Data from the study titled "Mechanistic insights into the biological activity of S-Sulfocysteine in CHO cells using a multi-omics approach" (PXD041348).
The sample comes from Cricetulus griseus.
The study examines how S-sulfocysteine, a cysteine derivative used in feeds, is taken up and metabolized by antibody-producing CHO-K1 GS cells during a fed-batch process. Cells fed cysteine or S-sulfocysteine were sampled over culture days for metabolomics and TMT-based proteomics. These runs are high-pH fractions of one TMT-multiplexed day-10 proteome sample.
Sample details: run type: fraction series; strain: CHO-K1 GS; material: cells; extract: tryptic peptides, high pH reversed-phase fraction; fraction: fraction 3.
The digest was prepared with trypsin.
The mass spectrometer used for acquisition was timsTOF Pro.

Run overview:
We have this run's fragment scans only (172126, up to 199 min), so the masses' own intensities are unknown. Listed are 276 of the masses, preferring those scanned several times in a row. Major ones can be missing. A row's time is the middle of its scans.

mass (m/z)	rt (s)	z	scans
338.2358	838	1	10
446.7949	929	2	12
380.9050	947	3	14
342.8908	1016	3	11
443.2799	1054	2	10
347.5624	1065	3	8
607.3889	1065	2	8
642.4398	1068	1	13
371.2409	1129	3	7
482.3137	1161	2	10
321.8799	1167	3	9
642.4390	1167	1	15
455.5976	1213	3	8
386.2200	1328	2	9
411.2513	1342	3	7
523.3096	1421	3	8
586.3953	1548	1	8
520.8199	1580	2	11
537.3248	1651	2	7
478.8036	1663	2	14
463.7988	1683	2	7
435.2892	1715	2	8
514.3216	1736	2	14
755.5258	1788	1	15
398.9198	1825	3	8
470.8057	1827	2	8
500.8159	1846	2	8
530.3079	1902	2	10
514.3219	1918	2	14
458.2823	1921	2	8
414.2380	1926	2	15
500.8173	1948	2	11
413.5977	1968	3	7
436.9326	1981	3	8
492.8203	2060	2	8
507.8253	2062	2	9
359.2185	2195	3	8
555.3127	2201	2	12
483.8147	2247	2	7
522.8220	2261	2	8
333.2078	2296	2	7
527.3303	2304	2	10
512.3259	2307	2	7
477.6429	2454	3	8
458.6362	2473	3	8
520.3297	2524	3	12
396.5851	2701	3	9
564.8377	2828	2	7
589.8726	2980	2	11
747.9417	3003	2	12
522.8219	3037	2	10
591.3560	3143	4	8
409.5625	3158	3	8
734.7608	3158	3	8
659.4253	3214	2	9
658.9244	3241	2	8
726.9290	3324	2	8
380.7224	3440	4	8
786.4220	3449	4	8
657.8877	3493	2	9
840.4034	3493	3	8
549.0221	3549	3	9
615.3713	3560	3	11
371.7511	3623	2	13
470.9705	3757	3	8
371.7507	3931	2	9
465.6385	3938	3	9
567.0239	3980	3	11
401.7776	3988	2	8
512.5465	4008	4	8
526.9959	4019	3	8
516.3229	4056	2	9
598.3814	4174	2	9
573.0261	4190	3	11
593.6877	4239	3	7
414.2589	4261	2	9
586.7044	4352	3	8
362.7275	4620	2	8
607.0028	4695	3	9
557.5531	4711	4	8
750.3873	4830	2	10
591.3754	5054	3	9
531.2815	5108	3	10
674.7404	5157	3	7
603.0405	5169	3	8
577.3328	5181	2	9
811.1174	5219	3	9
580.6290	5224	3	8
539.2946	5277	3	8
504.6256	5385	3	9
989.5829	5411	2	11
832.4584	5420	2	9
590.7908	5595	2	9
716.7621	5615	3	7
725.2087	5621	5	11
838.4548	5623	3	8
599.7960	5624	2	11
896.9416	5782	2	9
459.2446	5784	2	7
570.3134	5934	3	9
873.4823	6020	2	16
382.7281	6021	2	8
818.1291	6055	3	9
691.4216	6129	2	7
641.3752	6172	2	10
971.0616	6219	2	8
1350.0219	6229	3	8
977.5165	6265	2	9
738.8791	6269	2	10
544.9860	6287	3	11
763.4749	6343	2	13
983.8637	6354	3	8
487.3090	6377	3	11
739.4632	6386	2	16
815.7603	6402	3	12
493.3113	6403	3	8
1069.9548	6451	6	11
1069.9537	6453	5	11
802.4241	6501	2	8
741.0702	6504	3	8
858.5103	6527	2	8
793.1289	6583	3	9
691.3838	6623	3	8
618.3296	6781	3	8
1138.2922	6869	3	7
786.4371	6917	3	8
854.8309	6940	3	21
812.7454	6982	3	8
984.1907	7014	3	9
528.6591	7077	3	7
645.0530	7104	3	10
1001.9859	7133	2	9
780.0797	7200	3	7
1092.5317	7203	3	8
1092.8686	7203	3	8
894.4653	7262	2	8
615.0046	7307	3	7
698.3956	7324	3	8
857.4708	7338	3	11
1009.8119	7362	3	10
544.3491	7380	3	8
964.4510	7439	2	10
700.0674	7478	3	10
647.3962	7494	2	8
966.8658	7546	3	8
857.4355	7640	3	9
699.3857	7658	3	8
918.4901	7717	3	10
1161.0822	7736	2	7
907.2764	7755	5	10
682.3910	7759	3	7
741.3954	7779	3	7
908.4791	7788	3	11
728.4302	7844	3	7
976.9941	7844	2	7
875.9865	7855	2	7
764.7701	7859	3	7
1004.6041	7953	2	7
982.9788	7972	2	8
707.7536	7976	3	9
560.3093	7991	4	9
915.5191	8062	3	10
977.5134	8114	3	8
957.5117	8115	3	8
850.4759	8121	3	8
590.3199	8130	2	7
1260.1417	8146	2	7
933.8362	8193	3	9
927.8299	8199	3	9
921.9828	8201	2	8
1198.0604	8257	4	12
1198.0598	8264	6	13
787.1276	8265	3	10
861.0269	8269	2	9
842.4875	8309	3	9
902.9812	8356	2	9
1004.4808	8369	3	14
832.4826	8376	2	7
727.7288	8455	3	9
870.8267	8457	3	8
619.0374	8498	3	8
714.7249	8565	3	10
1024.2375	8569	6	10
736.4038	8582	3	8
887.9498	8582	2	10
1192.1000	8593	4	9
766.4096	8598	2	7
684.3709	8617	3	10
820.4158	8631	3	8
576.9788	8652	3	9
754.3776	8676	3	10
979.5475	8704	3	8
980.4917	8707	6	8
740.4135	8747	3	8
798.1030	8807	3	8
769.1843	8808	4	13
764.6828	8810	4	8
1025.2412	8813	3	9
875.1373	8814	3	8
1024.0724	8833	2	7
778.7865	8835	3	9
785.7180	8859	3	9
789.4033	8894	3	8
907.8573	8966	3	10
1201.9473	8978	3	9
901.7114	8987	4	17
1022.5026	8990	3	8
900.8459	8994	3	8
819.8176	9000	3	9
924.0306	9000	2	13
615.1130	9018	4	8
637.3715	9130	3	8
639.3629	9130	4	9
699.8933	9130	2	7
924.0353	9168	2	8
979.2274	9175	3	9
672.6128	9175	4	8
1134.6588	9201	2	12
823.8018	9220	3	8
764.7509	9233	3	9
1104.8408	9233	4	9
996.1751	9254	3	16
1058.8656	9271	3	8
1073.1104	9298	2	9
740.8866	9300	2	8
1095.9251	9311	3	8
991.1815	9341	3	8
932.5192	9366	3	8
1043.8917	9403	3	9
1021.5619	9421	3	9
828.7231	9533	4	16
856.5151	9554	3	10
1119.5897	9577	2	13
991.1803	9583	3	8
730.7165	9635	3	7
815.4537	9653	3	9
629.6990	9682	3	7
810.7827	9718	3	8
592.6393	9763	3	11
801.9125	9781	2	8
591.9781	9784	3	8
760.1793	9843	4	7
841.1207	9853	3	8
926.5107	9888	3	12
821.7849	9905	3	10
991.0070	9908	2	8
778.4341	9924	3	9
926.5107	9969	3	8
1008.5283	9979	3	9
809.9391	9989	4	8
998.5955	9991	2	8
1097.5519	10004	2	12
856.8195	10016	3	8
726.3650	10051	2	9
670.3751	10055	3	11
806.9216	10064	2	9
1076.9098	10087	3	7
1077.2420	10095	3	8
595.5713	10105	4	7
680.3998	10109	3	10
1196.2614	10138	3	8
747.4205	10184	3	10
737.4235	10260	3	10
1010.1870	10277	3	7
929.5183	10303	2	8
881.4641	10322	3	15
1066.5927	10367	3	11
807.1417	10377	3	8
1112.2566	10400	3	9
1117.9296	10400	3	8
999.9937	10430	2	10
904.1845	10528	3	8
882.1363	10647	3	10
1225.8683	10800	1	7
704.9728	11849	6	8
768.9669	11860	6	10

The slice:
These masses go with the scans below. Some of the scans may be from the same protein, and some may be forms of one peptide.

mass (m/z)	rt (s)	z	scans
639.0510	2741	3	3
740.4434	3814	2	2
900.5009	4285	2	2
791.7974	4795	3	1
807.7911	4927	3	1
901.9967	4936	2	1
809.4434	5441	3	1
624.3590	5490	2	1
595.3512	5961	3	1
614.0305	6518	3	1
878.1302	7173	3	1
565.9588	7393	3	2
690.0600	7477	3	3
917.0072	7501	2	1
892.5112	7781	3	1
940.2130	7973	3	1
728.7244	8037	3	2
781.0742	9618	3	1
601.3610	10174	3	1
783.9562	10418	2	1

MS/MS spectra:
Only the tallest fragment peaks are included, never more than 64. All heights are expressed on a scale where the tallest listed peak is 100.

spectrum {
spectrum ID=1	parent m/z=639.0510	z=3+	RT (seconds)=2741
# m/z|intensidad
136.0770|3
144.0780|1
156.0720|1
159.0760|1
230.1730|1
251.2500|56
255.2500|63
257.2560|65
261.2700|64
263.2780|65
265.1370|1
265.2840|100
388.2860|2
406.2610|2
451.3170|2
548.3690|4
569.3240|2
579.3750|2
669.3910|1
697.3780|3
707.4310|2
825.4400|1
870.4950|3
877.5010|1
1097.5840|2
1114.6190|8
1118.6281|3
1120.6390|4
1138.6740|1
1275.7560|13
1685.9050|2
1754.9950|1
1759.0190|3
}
Peak labels: 451.3170 -> y1 +K[TMTpro], 548.3690 -> y2 +P, 1138.6740 -> b5, 1120.6390 -> b5-H2O
Putative IDs:
  [TMTpro]-SK[TMTpro]EQGTQPK[TMTpro], probability 90%
Source protein: Anamorsin (Ciapin1, G3HIL4)

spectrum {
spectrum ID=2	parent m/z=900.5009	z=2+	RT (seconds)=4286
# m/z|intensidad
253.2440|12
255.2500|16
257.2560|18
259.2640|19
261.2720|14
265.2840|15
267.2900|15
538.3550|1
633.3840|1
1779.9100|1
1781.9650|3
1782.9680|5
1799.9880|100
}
Peak labels: 538.3550 -> y2 +SK[TMTpro], 633.3840 -> b3 +[TMTpro]-SLQ, 1799.9880 -> prec
Putative IDs:
  [TMTpro]-SLQNC[Carbamidomethyl]QNLSK[TMTpro], probability 60%
  another sequence or form, probability 40%
Source protein: Girdin isoform X1 (Ccdc88a, A0A9J7F057), if the peptide is right

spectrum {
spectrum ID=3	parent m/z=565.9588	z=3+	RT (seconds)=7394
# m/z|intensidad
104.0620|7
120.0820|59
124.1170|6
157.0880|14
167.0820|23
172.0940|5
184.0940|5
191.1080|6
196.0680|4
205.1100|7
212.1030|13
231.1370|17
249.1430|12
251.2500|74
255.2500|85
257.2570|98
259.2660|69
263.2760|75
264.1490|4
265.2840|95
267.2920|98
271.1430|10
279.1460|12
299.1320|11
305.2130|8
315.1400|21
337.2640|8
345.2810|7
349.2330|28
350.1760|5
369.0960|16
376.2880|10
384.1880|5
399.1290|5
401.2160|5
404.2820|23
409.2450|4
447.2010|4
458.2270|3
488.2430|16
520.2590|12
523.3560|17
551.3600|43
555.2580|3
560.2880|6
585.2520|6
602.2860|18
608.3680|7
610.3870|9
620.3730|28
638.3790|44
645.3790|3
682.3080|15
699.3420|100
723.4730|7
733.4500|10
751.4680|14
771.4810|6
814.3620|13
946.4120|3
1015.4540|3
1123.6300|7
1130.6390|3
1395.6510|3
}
Peak labels: 401.2160 -> y3 +PER, 488.2430 -> y4 +S, 602.2860 -> y5 +N, 699.3420 -> y6 +P, 350.1760 -> y6++, 814.3620 -> y7 +D, 404.2820 -> b1 +[TMTpro]-V, 551.3600 -> b2 +F, 638.3790 -> b3 +S, 751.4680 -> b4 +L, 384.1880 -> y3-NH3, 585.2520 -> y5-NH3, 682.3080 -> y6-NH3, 620.3730 -> b3-H2O, 733.4500 -> b4-H2O, 376.2880 -> a1, 523.3560 -> a2, 610.3870 -> a3, 723.4730 -> a4, 560.2880 -> prec-NH3+++, 299.1320 -> int PNS, 120.0820 -> imm. F, 305.2130 -> intact tag
Putative IDs:
  [TMTpro]-VFSLMDPNSPER, probability 99%
Source protein: Golgi to ER traffic protein 4 (Get4, A0A8C2M4F2)

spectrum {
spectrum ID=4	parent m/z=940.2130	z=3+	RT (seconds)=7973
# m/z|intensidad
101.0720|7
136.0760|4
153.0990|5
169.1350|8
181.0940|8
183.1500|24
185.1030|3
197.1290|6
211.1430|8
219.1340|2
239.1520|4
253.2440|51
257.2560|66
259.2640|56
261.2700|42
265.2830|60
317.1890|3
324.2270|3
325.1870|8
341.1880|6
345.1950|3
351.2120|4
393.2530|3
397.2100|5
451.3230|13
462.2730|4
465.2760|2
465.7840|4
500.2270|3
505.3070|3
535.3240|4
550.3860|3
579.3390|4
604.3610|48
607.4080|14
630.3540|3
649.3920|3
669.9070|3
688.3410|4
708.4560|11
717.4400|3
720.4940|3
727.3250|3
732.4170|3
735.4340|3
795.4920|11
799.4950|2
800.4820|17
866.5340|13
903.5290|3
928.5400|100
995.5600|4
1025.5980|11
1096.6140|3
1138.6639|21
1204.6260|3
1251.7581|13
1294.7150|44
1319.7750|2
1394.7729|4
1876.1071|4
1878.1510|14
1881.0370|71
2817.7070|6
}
Peak labels: 451.3230 -> y1 +K[TMTpro], 550.3860 -> y2 +V, 607.4080 -> y3 +G, 708.4560 -> y4 +T, 795.4920 -> y5 +S, 866.5340 -> y6 +A, 995.5600 -> y7 +E, 1096.6140 -> y8 +T, 1294.7150 -> y10 +PT, 604.3610 -> b3 +[TMTpro]-EAV, 800.4820 -> b5 +PV, 928.5400 -> b6 +Q, 1025.5980 -> b7 +P, 1138.6639 -> b8 +I, 1251.7581 -> b9 +L, 324.2270 -> int PIL, 325.1870 -> int PVQ, 535.3240 -> int PVQPI, 101.0720 -> imm. Q
Putative IDs:
  [TMTpro]-EAVPVQPILSSVPTTEASTGVK[TMTpro], probability 90%
Source protein: Histone-lysine N-methyltransferase NSD3 (Nsd3, A0A8C2MMB9)

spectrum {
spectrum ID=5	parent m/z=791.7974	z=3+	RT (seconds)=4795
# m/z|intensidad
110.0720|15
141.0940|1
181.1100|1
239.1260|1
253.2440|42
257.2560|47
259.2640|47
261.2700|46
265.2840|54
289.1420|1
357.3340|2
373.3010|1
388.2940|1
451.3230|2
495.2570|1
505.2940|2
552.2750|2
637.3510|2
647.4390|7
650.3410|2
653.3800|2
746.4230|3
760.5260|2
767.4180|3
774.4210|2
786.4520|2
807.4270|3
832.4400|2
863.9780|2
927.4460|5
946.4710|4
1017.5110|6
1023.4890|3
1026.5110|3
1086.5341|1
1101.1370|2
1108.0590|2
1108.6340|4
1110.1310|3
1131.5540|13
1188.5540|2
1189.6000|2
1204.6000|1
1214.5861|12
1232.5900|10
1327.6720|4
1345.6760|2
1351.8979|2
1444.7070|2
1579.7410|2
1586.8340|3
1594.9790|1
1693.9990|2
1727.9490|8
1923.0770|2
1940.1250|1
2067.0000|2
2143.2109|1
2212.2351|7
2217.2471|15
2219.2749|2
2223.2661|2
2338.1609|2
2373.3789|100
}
Peak labels: 451.3230 -> y1 +K[TMTpro], 647.4390 -> y3 +PV, 760.5260 -> y4 +L, 1940.1250 -> y13, 505.2940 -> b2 +[TMTpro]-EA, 1023.4890 -> b7, 807.4270 -> b10++ +TGK[TMTpro], 863.9780 -> b11++ +L, 1923.0770 -> b13 +PV, 2373.3789 -> prec
Putative IDs:
  [TMTpro]-EASSTQDTGK[TMTpro]LPVK[TMTpro], probability 90%
Source protein: Tyrosine-protein kinase (Csk, G3IIC0)

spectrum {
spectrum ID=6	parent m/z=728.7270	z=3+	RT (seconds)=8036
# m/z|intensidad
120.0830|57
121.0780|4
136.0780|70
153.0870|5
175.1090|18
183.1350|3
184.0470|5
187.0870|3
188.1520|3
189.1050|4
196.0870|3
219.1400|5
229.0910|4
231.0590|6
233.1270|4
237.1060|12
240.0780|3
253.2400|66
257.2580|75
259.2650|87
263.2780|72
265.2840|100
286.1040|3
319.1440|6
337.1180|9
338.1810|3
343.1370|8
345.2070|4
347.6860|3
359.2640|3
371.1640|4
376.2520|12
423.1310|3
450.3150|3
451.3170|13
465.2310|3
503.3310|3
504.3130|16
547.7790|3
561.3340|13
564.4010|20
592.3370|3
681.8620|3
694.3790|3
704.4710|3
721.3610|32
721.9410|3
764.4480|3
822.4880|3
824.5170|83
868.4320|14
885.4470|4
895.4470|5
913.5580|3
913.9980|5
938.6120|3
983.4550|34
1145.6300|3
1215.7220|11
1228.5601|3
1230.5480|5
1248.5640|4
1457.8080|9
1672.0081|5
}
Peak labels: 451.3170 -> y1 +K[TMTpro], 564.4010 -> y2 +I, 824.5170 -> y4 +PY, 376.2520 -> b1 +[TMTpro]-A, 504.3130 -> b2 +Q, 561.3340 -> b3 +G, 721.3610 -> b4 +C[Carbamidomethyl], 868.4320 -> b5 +F, 983.4550 -> b6 +D, 1230.5480 -> b8-NH3, 423.1310 -> int C[Carbamidomethyl]FD, 120.0830 -> imm. F, 136.0780 -> imm. Y
Putative IDs:
  [TMTpro]-AQGC[Carbamidomethyl]FDYTIPYIK[TMTpro], probability 99%
Source protein: Short/branched chain specific acyl-CoA dehydrogenase, mitochondrial (Acadsb, A0A061IBC7)

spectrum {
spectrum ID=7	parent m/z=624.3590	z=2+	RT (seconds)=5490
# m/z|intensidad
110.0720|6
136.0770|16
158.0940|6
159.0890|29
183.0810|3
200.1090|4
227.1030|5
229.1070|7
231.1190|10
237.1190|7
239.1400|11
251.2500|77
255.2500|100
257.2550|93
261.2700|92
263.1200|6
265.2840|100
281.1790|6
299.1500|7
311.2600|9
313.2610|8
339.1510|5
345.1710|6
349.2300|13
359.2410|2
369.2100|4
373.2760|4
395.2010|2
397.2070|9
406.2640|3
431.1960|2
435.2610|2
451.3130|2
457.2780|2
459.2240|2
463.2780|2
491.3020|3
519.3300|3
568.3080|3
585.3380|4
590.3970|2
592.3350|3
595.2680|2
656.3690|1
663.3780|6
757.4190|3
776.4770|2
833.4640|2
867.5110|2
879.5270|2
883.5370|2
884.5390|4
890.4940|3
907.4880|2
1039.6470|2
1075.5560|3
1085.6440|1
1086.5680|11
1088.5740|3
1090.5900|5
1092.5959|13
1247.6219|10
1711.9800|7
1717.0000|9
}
Peak labels: 359.2410 -> y3 +ALR, 585.3380 -> y5 +PE, 656.3690 -> y6 +A, 757.4190 -> y7 +T, 491.3020 -> b1 +[TMTpro]-W, 592.3350 -> b2 +T, 663.3780 -> b3 +A, 158.0940 -> y1-NH3, 568.3080 -> y5-NH3, 159.0890 -> imm. W
Putative IDs:
  [TMTpro]-WTAPEALR, probability 85%
  another sequence or form, probability 15%
Source protein: Tyrosine-protein kinase (Csk, G3IIC0)

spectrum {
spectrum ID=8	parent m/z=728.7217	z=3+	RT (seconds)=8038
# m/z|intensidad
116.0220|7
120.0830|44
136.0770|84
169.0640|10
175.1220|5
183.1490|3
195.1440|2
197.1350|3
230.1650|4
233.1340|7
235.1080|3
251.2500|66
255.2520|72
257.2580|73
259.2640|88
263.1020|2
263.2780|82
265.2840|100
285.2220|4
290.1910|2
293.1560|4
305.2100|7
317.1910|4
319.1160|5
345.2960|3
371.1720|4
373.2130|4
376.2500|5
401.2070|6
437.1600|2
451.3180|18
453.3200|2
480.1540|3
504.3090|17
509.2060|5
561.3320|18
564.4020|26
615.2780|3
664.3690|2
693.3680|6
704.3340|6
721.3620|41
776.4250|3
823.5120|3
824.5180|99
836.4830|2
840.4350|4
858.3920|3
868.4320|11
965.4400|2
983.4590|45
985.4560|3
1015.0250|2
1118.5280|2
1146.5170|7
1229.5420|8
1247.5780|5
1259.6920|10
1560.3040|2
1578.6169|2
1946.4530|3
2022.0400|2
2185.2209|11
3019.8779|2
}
The same precursor as scan 6 and at about the same time. The peaks in common include that scan's b2, b3, b4, b5, b6, y1, y2 and y4.
Peak labels: 451.3180 -> y1 +K[TMTpro], 564.4020 -> y2 +I, 824.5180 -> y4 +PY, 376.2500 -> b1 +[TMTpro]-A, 504.3090 -> b2 +Q, 561.3320 -> b3 +G, 721.3620 -> b4 +C[Carbamidomethyl], 868.4320 -> b5 +F, 983.4590 -> b6 +D, 1146.5170 -> b7 +Y, 1247.5780 -> b8 +T, 704.3340 -> b4-NH3, 965.4400 -> b6-H2O, 1229.5420 -> b8-H2O, 693.3680 -> a4, 840.4350 -> a5, 1118.5280 -> a7, 235.1080 -> int FD-CO, 263.1020 -> int FD, 480.1540 -> int GC[Carbamidomethyl]FD, 120.0830 -> imm. F, 136.0770 -> imm. Y
Putative IDs:
  [TMTpro]-AQGC[Carbamidomethyl]FDYTIPYIK[TMTpro], probability 99%
Source protein: Short/branched chain specific acyl-CoA dehydrogenase, mitochondrial (Acadsb, A0A061IBC7)

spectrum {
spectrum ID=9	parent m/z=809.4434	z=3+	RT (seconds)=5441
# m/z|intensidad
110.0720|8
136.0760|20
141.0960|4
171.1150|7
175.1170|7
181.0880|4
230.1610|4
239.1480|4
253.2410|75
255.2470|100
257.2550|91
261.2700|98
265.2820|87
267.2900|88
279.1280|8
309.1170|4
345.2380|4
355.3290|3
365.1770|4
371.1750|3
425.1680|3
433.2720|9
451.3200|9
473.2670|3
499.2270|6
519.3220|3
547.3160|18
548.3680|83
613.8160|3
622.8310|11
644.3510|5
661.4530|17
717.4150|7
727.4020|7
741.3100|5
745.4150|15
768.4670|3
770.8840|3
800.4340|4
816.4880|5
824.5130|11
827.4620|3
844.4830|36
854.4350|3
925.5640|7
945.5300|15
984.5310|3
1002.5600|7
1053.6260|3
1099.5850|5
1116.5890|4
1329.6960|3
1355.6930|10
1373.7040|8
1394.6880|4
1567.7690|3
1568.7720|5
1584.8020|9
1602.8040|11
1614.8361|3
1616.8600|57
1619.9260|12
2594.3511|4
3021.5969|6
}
Peak labels: 451.3200 -> y1 +K[TMTpro], 548.3680 -> y2 +P, 661.4530 -> y3 +L, 824.5130 -> y4 +Y, 925.5640 -> y5 +T, 1053.6260 -> y6 +Q, 433.2720 -> b1 +[TMTpro]-Q, 547.3160 -> b2 +N, 745.4150 -> b4 +PT, 844.4830 -> b5 +V, 945.5300 -> b6 +T, 1002.5600 -> b7 +G, 1116.5890 -> b8 +N, 1373.7040 -> b10 +QE, 1602.8040 -> b12 +QT, 727.4020 -> b4-H2O, 827.4620 -> b5-NH3, 984.5310 -> b7-H2O, 1355.6930 -> b10-H2O, 1584.8020 -> b12-H2O, 519.3220 -> a2, 717.4150 -> a4, 816.4880 -> a5, 136.0760 -> imm. Y
Putative IDs:
  [TMTpro]-QNPTVTGNQEQTYLPK[TMTpro], probability 99%
Source protein: La-related protein 4 isoform X2 (Larp4, A0A9J7JC52)

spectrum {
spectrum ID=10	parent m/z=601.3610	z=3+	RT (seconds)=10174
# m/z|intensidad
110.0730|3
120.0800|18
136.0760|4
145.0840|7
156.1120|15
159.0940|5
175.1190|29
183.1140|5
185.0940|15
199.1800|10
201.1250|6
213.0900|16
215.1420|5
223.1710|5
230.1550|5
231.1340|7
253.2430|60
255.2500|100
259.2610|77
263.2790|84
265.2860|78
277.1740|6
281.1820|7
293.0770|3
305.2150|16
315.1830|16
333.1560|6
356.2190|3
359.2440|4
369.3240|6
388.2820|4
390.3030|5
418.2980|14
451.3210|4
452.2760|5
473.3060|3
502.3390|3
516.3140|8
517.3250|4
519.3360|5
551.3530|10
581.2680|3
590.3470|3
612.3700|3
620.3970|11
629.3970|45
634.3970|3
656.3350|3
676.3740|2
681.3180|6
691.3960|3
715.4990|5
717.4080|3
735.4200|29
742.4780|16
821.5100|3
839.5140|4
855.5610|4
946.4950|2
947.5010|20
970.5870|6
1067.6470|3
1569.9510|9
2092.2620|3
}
Peak labels: 175.1190 -> y1 +R, 516.3140 -> y4 +EVL, 629.3970 -> y5 +L, 742.4780 -> y6 +I, 855.5610 -> y7 +L, 970.5870 -> y8 +D, 1067.6470 -> y9 +P, 418.2980 -> b1 +[TMTpro]-L, 620.3970 -> b3 +TT, 735.4200 -> b4 +D, 947.5010 -> b6 +PD, 612.3700 -> y5-NH3, 717.4080 -> b4-H2O, 390.3030 -> a1, 356.2190 -> int ILE, 305.2150 -> intact tag
Putative IDs:
  [TMTpro]-LTTDPDLILEVLR, probability 99%
Source protein: La-related protein 4 isoform X2 (Larp4, A0A9J7JC52)

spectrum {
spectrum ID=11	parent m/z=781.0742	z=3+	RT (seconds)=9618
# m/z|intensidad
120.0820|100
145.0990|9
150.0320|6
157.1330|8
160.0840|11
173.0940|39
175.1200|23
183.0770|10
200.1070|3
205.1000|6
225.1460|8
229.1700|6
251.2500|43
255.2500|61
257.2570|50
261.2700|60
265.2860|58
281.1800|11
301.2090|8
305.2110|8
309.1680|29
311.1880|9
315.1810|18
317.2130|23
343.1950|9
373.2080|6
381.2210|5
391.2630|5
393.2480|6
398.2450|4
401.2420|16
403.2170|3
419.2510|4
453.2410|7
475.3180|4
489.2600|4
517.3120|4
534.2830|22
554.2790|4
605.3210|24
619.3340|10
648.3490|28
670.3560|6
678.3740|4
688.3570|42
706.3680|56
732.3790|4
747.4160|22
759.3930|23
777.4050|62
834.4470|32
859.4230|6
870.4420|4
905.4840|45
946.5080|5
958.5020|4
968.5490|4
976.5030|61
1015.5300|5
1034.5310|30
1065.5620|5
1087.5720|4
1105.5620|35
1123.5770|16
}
Peak labels: 175.1200 -> y1 +R, 517.3120 -> y4 +TQL, 648.3490 -> y5 +M, 747.4160 -> y6 +V, 834.4470 -> y7 +S, 905.4840 -> y8 +A, 453.2410 -> y8++, 1034.5310 -> y9 +E, 1105.5620 -> y10 +A, 419.2510 -> b1 +[TMTpro]-N, 534.2830 -> b2 +D, 605.3210 -> b3 +A, 706.3680 -> b4 +T, 777.4050 -> b5 +A, 976.5030 -> b7 +QA, 1123.5770 -> b8 +F, 1087.5720 -> y10-H2O, 688.3570 -> b4-H2O, 759.3930 -> b5-H2O, 958.5020 -> b7-H2O, 391.2630 -> a1, 678.3740 -> a4, 343.1950 -> int TQL, 120.0820 -> imm. F
Putative IDs:
  [TMTpro]-NDATAQAFLAEASVMTQLR, probability 99%
Source protein: Tyrosine-protein kinase (Csk, G3IIC0)

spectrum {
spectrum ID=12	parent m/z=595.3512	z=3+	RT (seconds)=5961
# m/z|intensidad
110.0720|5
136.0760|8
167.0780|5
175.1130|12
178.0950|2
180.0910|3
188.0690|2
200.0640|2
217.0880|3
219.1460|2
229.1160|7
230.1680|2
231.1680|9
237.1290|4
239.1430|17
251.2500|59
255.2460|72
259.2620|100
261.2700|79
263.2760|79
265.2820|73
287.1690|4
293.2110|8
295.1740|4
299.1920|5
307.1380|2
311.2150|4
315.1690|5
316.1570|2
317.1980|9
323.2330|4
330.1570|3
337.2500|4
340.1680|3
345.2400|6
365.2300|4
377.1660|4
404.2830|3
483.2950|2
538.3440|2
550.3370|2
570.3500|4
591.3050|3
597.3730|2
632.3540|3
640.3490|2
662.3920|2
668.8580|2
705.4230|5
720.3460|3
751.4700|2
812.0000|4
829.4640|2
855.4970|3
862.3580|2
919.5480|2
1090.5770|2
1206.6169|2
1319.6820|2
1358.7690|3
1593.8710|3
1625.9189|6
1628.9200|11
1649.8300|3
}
Peak labels: 591.3050 -> y5, 720.3460 -> y6 +E, 404.2830 -> b1 +[TMTpro]-V, 597.3730 -> b5++, 705.4230 -> b7++ +SE
Putative IDs:
  [TMTpro]-VDK[TMTpro]LESELSR, probability 90%
Source protein: Girdin isoform X1 (Ccdc88a, A0A9J7F057)

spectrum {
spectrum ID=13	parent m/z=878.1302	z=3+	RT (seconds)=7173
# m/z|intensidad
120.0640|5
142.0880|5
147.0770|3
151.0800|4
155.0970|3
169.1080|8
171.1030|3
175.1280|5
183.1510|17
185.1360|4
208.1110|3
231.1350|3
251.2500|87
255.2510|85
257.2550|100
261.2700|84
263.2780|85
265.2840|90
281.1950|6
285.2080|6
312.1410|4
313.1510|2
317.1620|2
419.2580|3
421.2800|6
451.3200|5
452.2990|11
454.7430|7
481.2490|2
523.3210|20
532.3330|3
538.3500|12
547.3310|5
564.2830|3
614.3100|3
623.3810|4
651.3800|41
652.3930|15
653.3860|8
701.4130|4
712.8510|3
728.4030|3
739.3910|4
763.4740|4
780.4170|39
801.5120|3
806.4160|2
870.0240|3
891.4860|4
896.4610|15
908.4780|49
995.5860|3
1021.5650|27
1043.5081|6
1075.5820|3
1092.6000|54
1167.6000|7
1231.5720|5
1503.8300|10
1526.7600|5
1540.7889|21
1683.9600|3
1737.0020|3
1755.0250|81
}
Peak labels: 451.3200 -> y1 +K[TMTpro], 538.3500 -> y2 +S, 652.3930 -> y3 +N, 896.4610 -> y5 +DE, 1043.5081 -> y6 +M[Oxidation], 1231.5720 -> y8 +ST, 1540.7889 -> y11 +PLV, 806.4160 -> y12++ +A, 523.3210 -> b2 +[TMTpro]-FA, 651.3800 -> b3 +Q, 780.4170 -> b4 +E, 908.4780 -> b5 +Q, 1021.5650 -> b6 +I, 1092.6000 -> b7 +A, 1075.5820 -> b7-NH3, 623.3810 -> a3
Putative IDs:
  [TMTpro]-FAQEQIAPLVSTM[Oxidation]DENSK[TMTpro], probability 99%
Source protein: Short/branched chain specific acyl-CoA dehydrogenase, mitochondrial (Acadsb, A0A061IBC7)

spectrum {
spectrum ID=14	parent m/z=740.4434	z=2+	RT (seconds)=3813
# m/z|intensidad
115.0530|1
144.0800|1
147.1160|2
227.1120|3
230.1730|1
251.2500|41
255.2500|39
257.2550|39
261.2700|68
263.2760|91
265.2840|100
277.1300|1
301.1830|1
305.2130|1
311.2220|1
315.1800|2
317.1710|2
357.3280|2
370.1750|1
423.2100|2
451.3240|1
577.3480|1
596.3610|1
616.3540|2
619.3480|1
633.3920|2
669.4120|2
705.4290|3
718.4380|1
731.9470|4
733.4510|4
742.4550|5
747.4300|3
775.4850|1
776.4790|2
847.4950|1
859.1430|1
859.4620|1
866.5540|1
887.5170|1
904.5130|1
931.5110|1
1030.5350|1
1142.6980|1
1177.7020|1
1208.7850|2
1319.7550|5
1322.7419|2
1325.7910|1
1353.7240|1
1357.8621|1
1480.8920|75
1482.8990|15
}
Peak labels: 451.3240 -> y1 +K[TMTpro], 733.4510 -> y4 +PNA, 847.4950 -> y5 +N, 633.3920 -> b4, 747.4300 -> b5 +N, 305.2130 -> intact tag
Putative IDs:
  [TMTpro]-GTGLNPNAK[TMTpro], probability 90%
Source protein: La-related protein 4 isoform X2 (Larp4, A0A9J7JC52)

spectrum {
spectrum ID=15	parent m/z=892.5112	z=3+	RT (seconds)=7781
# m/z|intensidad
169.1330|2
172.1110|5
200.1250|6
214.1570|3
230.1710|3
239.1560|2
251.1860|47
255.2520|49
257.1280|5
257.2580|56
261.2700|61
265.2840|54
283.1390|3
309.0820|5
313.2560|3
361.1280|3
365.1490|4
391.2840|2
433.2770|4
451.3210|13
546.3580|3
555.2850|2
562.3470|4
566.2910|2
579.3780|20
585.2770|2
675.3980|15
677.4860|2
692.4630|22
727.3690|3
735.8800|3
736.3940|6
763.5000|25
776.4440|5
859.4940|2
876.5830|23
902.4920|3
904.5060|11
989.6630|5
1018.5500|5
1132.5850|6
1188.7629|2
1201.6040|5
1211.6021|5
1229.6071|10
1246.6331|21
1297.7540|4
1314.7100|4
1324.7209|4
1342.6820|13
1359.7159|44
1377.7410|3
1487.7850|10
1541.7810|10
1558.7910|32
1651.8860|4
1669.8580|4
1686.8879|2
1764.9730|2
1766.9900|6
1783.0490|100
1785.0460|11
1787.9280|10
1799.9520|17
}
Peak labels: 451.3210 -> y1 +K[TMTpro], 579.3780 -> y2 +Q, 692.4630 -> y3 +L, 763.5000 -> y4 +A, 876.5830 -> y5 +L, 989.6630 -> y6 +I, 1188.7629 -> y8 +AQ, 433.2770 -> b1 +[TMTpro]-Q, 546.3580 -> b2 +L, 675.3980 -> b3 +E, 776.4440 -> b4 +T, 904.5060 -> b5 +Q, 1018.5500 -> b6 +N, 1132.5850 -> b7 +N, 1246.6331 -> b8 +N, 1359.7159 -> b9 +L, 1487.7850 -> b10 +Q, 1686.8879 -> b12 +AQ, 1799.9520 -> b13 +I, 562.3470 -> y2-NH3, 1229.6071 -> b8-NH3, 1342.6820 -> b9-NH3, 1541.7810 -> b11-NH3, 1669.8580 -> b12-NH3
Putative IDs:
  [TMTpro]-QLETQNNNLQAQILALQK[TMTpro], probability 99%
Source protein: Girdin isoform X1 (Ccdc88a, A0A9J7F057)

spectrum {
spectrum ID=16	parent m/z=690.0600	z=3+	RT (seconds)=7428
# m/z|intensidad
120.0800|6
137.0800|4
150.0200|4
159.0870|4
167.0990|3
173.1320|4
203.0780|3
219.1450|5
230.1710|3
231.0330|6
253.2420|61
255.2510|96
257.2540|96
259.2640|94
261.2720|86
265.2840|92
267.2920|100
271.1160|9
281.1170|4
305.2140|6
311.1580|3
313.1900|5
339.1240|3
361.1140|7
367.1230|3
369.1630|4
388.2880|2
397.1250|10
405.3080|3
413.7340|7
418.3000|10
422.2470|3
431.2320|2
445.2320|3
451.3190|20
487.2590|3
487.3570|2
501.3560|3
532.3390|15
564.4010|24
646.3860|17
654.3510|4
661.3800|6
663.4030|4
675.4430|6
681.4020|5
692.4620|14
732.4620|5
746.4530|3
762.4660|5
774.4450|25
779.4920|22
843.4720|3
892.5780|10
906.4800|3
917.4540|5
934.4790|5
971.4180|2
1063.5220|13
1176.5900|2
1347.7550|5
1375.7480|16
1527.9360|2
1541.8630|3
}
Peak labels: 451.3190 -> y1 +K[TMTpro], 564.4010 -> y2 +L, 692.4620 -> y3 +Q, 779.4920 -> y4 +S, 892.5780 -> y5 +L, 418.3000 -> b1 +[TMTpro]-L, 532.3390 -> b2 +N, 646.3860 -> b3 +N, 774.4450 -> b4 +Q, 934.4790 -> b5 +C[Carbamidomethyl], 1063.5220 -> b6 +E, 1176.5900 -> b7 +L, 675.4430 -> y3-NH3, 762.4660 -> y4-NH3, 917.4540 -> b5-NH3, 906.4800 -> a5, 305.2140 -> intact tag
Putative IDs:
  [TMTpro]-LNNQC[Carbamidomethyl]ELLSQLK[TMTpro], probability 99%
Source protein: Girdin isoform X1 (Ccdc88a, A0A9J7F057)

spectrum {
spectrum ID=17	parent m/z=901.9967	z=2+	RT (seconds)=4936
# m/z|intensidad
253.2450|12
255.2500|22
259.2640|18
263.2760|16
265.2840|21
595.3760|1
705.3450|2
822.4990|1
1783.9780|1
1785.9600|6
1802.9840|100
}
Peak labels: 595.3760 -> y3 +GSK[TMTpro], 822.4990 -> y5 +IN, 705.3450 -> b4, 1802.9840 -> prec
Putative IDs:
  [TMTpro]-NGNDYIINGSK[TMTpro], probability 90%
Source protein: Short/branched chain specific acyl-CoA dehydrogenase, mitochondrial (Acadsb, A0A061IBC7)

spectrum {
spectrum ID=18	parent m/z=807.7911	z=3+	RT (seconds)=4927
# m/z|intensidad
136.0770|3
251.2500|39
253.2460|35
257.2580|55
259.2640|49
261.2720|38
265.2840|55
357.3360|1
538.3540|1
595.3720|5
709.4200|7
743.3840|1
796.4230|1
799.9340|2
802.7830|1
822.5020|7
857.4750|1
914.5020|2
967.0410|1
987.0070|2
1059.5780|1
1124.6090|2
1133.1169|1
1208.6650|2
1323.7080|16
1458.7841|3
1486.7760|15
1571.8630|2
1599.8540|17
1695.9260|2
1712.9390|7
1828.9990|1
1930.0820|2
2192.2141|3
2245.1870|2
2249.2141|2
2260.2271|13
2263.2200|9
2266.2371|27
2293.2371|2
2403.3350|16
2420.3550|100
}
Against scan 17, this peptide measures about 618.37 Da heavier. The peaks in common include scan 17's y3 and y5. Moved by the same mass: scan 17's b4 to 1323.7080 (b7 here).
Peak labels: 538.3540 -> y2 +SK[TMTpro], 595.3720 -> y3 +G, 709.4200 -> y4 +N, 822.5020 -> y5 +I, 1208.6650 -> b6, 1323.7080 -> b7 +D, 1486.7760 -> b8 +Y, 1599.8540 -> b9 +I, 1712.9390 -> b10 +I, 1695.9260 -> b10-NH3, 1458.7841 -> a8, 1571.8630 -> a9, 136.0770 -> imm. Y
Putative IDs:
  [TMTpro]-ADK[TMTpro]NGNDYIINGSK[TMTpro], probability 90%
Source protein: Short/branched chain specific acyl-CoA dehydrogenase, mitochondrial (Acadsb, A0A061IBC7)

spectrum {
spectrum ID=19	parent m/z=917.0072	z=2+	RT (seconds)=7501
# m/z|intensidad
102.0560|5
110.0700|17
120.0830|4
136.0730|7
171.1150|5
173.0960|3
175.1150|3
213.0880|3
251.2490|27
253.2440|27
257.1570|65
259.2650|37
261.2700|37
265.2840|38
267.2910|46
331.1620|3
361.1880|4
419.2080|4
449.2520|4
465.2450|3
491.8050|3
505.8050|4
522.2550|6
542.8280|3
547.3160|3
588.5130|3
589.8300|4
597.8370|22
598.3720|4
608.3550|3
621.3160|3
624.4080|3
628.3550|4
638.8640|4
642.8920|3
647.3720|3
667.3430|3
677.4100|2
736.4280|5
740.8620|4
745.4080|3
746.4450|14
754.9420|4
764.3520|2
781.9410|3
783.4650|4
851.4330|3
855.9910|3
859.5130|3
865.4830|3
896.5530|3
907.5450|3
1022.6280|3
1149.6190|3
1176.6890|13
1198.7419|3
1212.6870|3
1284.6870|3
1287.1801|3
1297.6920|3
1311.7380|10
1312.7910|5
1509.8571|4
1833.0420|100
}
Peak labels: 522.2550 -> y5, 621.3160 -> y6 +V, 783.4650 -> b4, 896.5530 -> b5 +L, 1212.6870 -> b8 +NTT, 1509.8571 -> b11 +VPT, 547.3160 -> b7-H2O++, 597.8370 -> b8-H2O++, 647.3720 -> b9-H2O++, 781.9410 -> b12-H2O++, 102.0560 -> imm. E, 110.0700 -> imm. H, 120.0830 -> imm. F
Putative IDs:
  [TMTpro]-IVHELNTTVPTASF, probability 70%
  another sequence or form, probability 30%
Source protein: Protein MIX23 (Mix23, G3HAJ9), if the peptide is right

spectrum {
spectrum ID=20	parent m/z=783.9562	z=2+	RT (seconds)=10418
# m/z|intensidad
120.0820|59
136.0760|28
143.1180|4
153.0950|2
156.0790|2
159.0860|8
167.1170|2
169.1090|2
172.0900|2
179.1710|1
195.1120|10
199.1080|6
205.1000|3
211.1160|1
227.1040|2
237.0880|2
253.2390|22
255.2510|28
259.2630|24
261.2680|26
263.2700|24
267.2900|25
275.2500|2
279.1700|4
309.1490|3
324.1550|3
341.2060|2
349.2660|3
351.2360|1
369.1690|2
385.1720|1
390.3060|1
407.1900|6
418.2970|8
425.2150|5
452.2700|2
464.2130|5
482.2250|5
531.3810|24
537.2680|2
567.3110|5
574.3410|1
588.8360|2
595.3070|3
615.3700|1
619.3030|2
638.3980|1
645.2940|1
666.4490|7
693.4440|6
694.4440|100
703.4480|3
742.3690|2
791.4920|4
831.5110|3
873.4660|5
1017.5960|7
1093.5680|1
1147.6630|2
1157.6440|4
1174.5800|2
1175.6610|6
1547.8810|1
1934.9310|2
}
Peak labels: 279.1700 -> y2 +FL, 873.4660 -> y8, 418.2970 -> b1 +[TMTpro]-L, 531.3810 -> b2 +L, 694.4440 -> b3 +Y, 791.4920 -> b4 +P, 1017.5960 -> b6 +PE, 1175.6610 -> b8 +TG, 1157.6440 -> b8-H2O, 390.3060 -> a1, 666.4490 -> a3, 1147.6630 -> a8, 167.1170 -> int PP-CO, 195.1120 -> int PP, 199.1080 -> int PE-CO, 227.1040 -> int PE, 324.1550 -> int PPE, 385.1720 -> int PETG, 482.2250 -> int PPETG, 595.3070 -> int PPETGL, 120.0820 -> imm. F, 136.0760 -> imm. Y
Putative IDs:
  [TMTpro]-LLYPPETGLFL, probability 99%
Source protein: Tyrosine-protein kinase (Csk, G3IIC0)

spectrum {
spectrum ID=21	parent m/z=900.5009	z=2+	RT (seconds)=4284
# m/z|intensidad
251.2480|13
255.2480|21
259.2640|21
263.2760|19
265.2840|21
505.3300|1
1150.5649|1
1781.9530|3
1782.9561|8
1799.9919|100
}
Peak labels: 505.3300 -> b2 +[TMTpro]-SL, 1150.5649 -> y7-NH3, 1799.9919 -> prec
Putative IDs:
  [TMTpro]-SLQNC[Carbamidomethyl]QNLSK[TMTpro], probability 60%
  another sequence or form, probability 40%
Source protein: Girdin isoform X1 (Ccdc88a, A0A9J7F057), if the peptide is right

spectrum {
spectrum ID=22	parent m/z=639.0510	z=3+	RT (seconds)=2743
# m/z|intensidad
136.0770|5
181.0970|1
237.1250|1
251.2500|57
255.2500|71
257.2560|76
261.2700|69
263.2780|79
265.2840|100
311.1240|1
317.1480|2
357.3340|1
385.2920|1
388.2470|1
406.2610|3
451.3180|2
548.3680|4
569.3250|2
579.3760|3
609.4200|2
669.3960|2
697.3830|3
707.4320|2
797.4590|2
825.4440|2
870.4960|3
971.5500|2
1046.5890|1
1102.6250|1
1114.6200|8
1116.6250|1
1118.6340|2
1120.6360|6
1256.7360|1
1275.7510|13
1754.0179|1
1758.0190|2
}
Peak labels: 451.3180 -> y1 +K[TMTpro], 548.3680 -> y2 +P
Putative IDs:
  [TMTpro]-SK[TMTpro]EQGTQPK[TMTpro], probability 90%
Source protein: Anamorsin (Ciapin1, G3HIL4)

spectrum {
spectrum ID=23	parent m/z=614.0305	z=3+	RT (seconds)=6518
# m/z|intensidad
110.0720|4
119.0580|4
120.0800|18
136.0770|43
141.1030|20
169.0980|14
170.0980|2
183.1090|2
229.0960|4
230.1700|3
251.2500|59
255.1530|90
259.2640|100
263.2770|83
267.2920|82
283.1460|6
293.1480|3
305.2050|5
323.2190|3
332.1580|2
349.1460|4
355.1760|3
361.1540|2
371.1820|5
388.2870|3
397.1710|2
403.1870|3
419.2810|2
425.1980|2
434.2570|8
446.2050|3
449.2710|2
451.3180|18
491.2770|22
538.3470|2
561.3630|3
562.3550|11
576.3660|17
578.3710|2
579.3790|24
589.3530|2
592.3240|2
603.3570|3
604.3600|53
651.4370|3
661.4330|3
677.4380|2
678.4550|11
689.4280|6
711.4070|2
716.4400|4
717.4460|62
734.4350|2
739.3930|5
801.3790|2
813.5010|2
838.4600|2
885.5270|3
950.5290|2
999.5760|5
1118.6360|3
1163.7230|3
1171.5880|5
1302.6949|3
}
Peak labels: 451.3180 -> y1 +K[TMTpro], 579.3790 -> y2 +Q, 678.4550 -> y3 +V, 434.2570 -> b1 +[TMTpro]-E, 491.2770 -> b2 +G, 604.3600 -> b3 +I, 717.4460 -> b4 +I, 885.5270 -> b6 +PA, 999.5760 -> b7 +N, 561.3630 -> y2-H2O, 562.3550 -> y2-NH3, 576.3660 -> a3, 446.2050 -> int PANY, 136.0770 -> imm. Y
Putative IDs:
  [TMTpro]-EGIIPANYVQK[TMTpro], probability 99%
Source protein: Tyrosine-protein kinase (Csk, G3IIC0)

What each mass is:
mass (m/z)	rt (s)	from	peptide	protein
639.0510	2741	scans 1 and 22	[TMTpro]-SK[TMTpro]EQGTQPK[TMTpro]	Ciapin1
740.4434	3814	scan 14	[TMTpro]-GTGLNPNAK[TMTpro]	Larp4
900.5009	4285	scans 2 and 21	[TMTpro]-SLQNC[Carbamidomethyl]QNLSK[TMTpro] (uncertain)	Ccdc88a, if the peptide is right
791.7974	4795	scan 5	[TMTpro]-EASSTQDTGK[TMTpro]LPVK[TMTpro]	Csk
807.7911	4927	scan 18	[TMTpro]-ADK[TMTpro]NGNDYIINGSK[TMTpro]	Acadsb
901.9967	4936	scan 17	[TMTpro]-NGNDYIINGSK[TMTpro]	Acadsb
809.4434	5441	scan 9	[TMTpro]-QNPTVTGNQEQTYLPK[TMTpro]	Larp4
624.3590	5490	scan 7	[TMTpro]-WTAPEALR	Csk
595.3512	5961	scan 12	[TMTpro]-VDK[TMTpro]LESELSR	Ccdc88a
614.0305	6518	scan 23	[TMTpro]-EGIIPANYVQK[TMTpro]	Csk
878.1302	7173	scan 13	[TMTpro]-FAQEQIAPLVSTM[Oxidation]DENSK[TMTpro]	Acadsb
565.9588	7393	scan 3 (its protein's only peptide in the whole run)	[TMTpro]-VFSLMDPNSPER	Get4 (rests on one peptide)
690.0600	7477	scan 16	[TMTpro]-LNNQC[Carbamidomethyl]ELLSQLK[TMTpro]	Ccdc88a
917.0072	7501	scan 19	[TMTpro]-IVHELNTTVPTASF (uncertain)	Mix23, if the peptide is right
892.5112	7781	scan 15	[TMTpro]-QLETQNNNLQAQILALQK[TMTpro]	Ccdc88a
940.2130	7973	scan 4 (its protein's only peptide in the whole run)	[TMTpro]-EAVPVQPILSSVPTTEASTGVK[TMTpro]	Nsd3 (rests on one peptide)
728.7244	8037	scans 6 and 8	[TMTpro]-AQGC[Carbamidomethyl]FDYTIPYIK[TMTpro]	Acadsb
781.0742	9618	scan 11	[TMTpro]-NDATAQAFLAEASVMTQLR	Csk
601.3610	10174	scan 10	[TMTpro]-LTTDPDLILEVLR	Larp4
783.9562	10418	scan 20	[TMTpro]-LLYPPETGLFL	Csk

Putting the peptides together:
- Scans 5, 7, 11, 20 and 23: 5 peptides of Tyrosine-protein kinase (Csk, G3IIC0). These scans cover residues 57-67, 95-105, 226-244 and 338-359 of its 450 residues.
- Scans 6, 8, 13, 17 and 18: 4 peptides of Short/branched chain specific acyl-CoA dehydrogenase, mitochondrial (Acadsb, A0A061IBC7). These scans cover residues 71-88, 192-205 and 305-317 of its 432 residues.
- Scans 9, 10 and 14: 3 peptides of La-related protein 4 isoform X2 (Larp4, A0A9J7JC52). These scans cover residues 12-20, 163-175 and 410-425 of its 722 residues.
- Scans 12, 15 and 16: 3 peptides of Girdin isoform X1 (Ccdc88a, A0A9J7F057). These scans cover residues 322-331, 1071-1088 and 1306-1317 of its 2025 residues. Scans 2 and 21 may belong here too.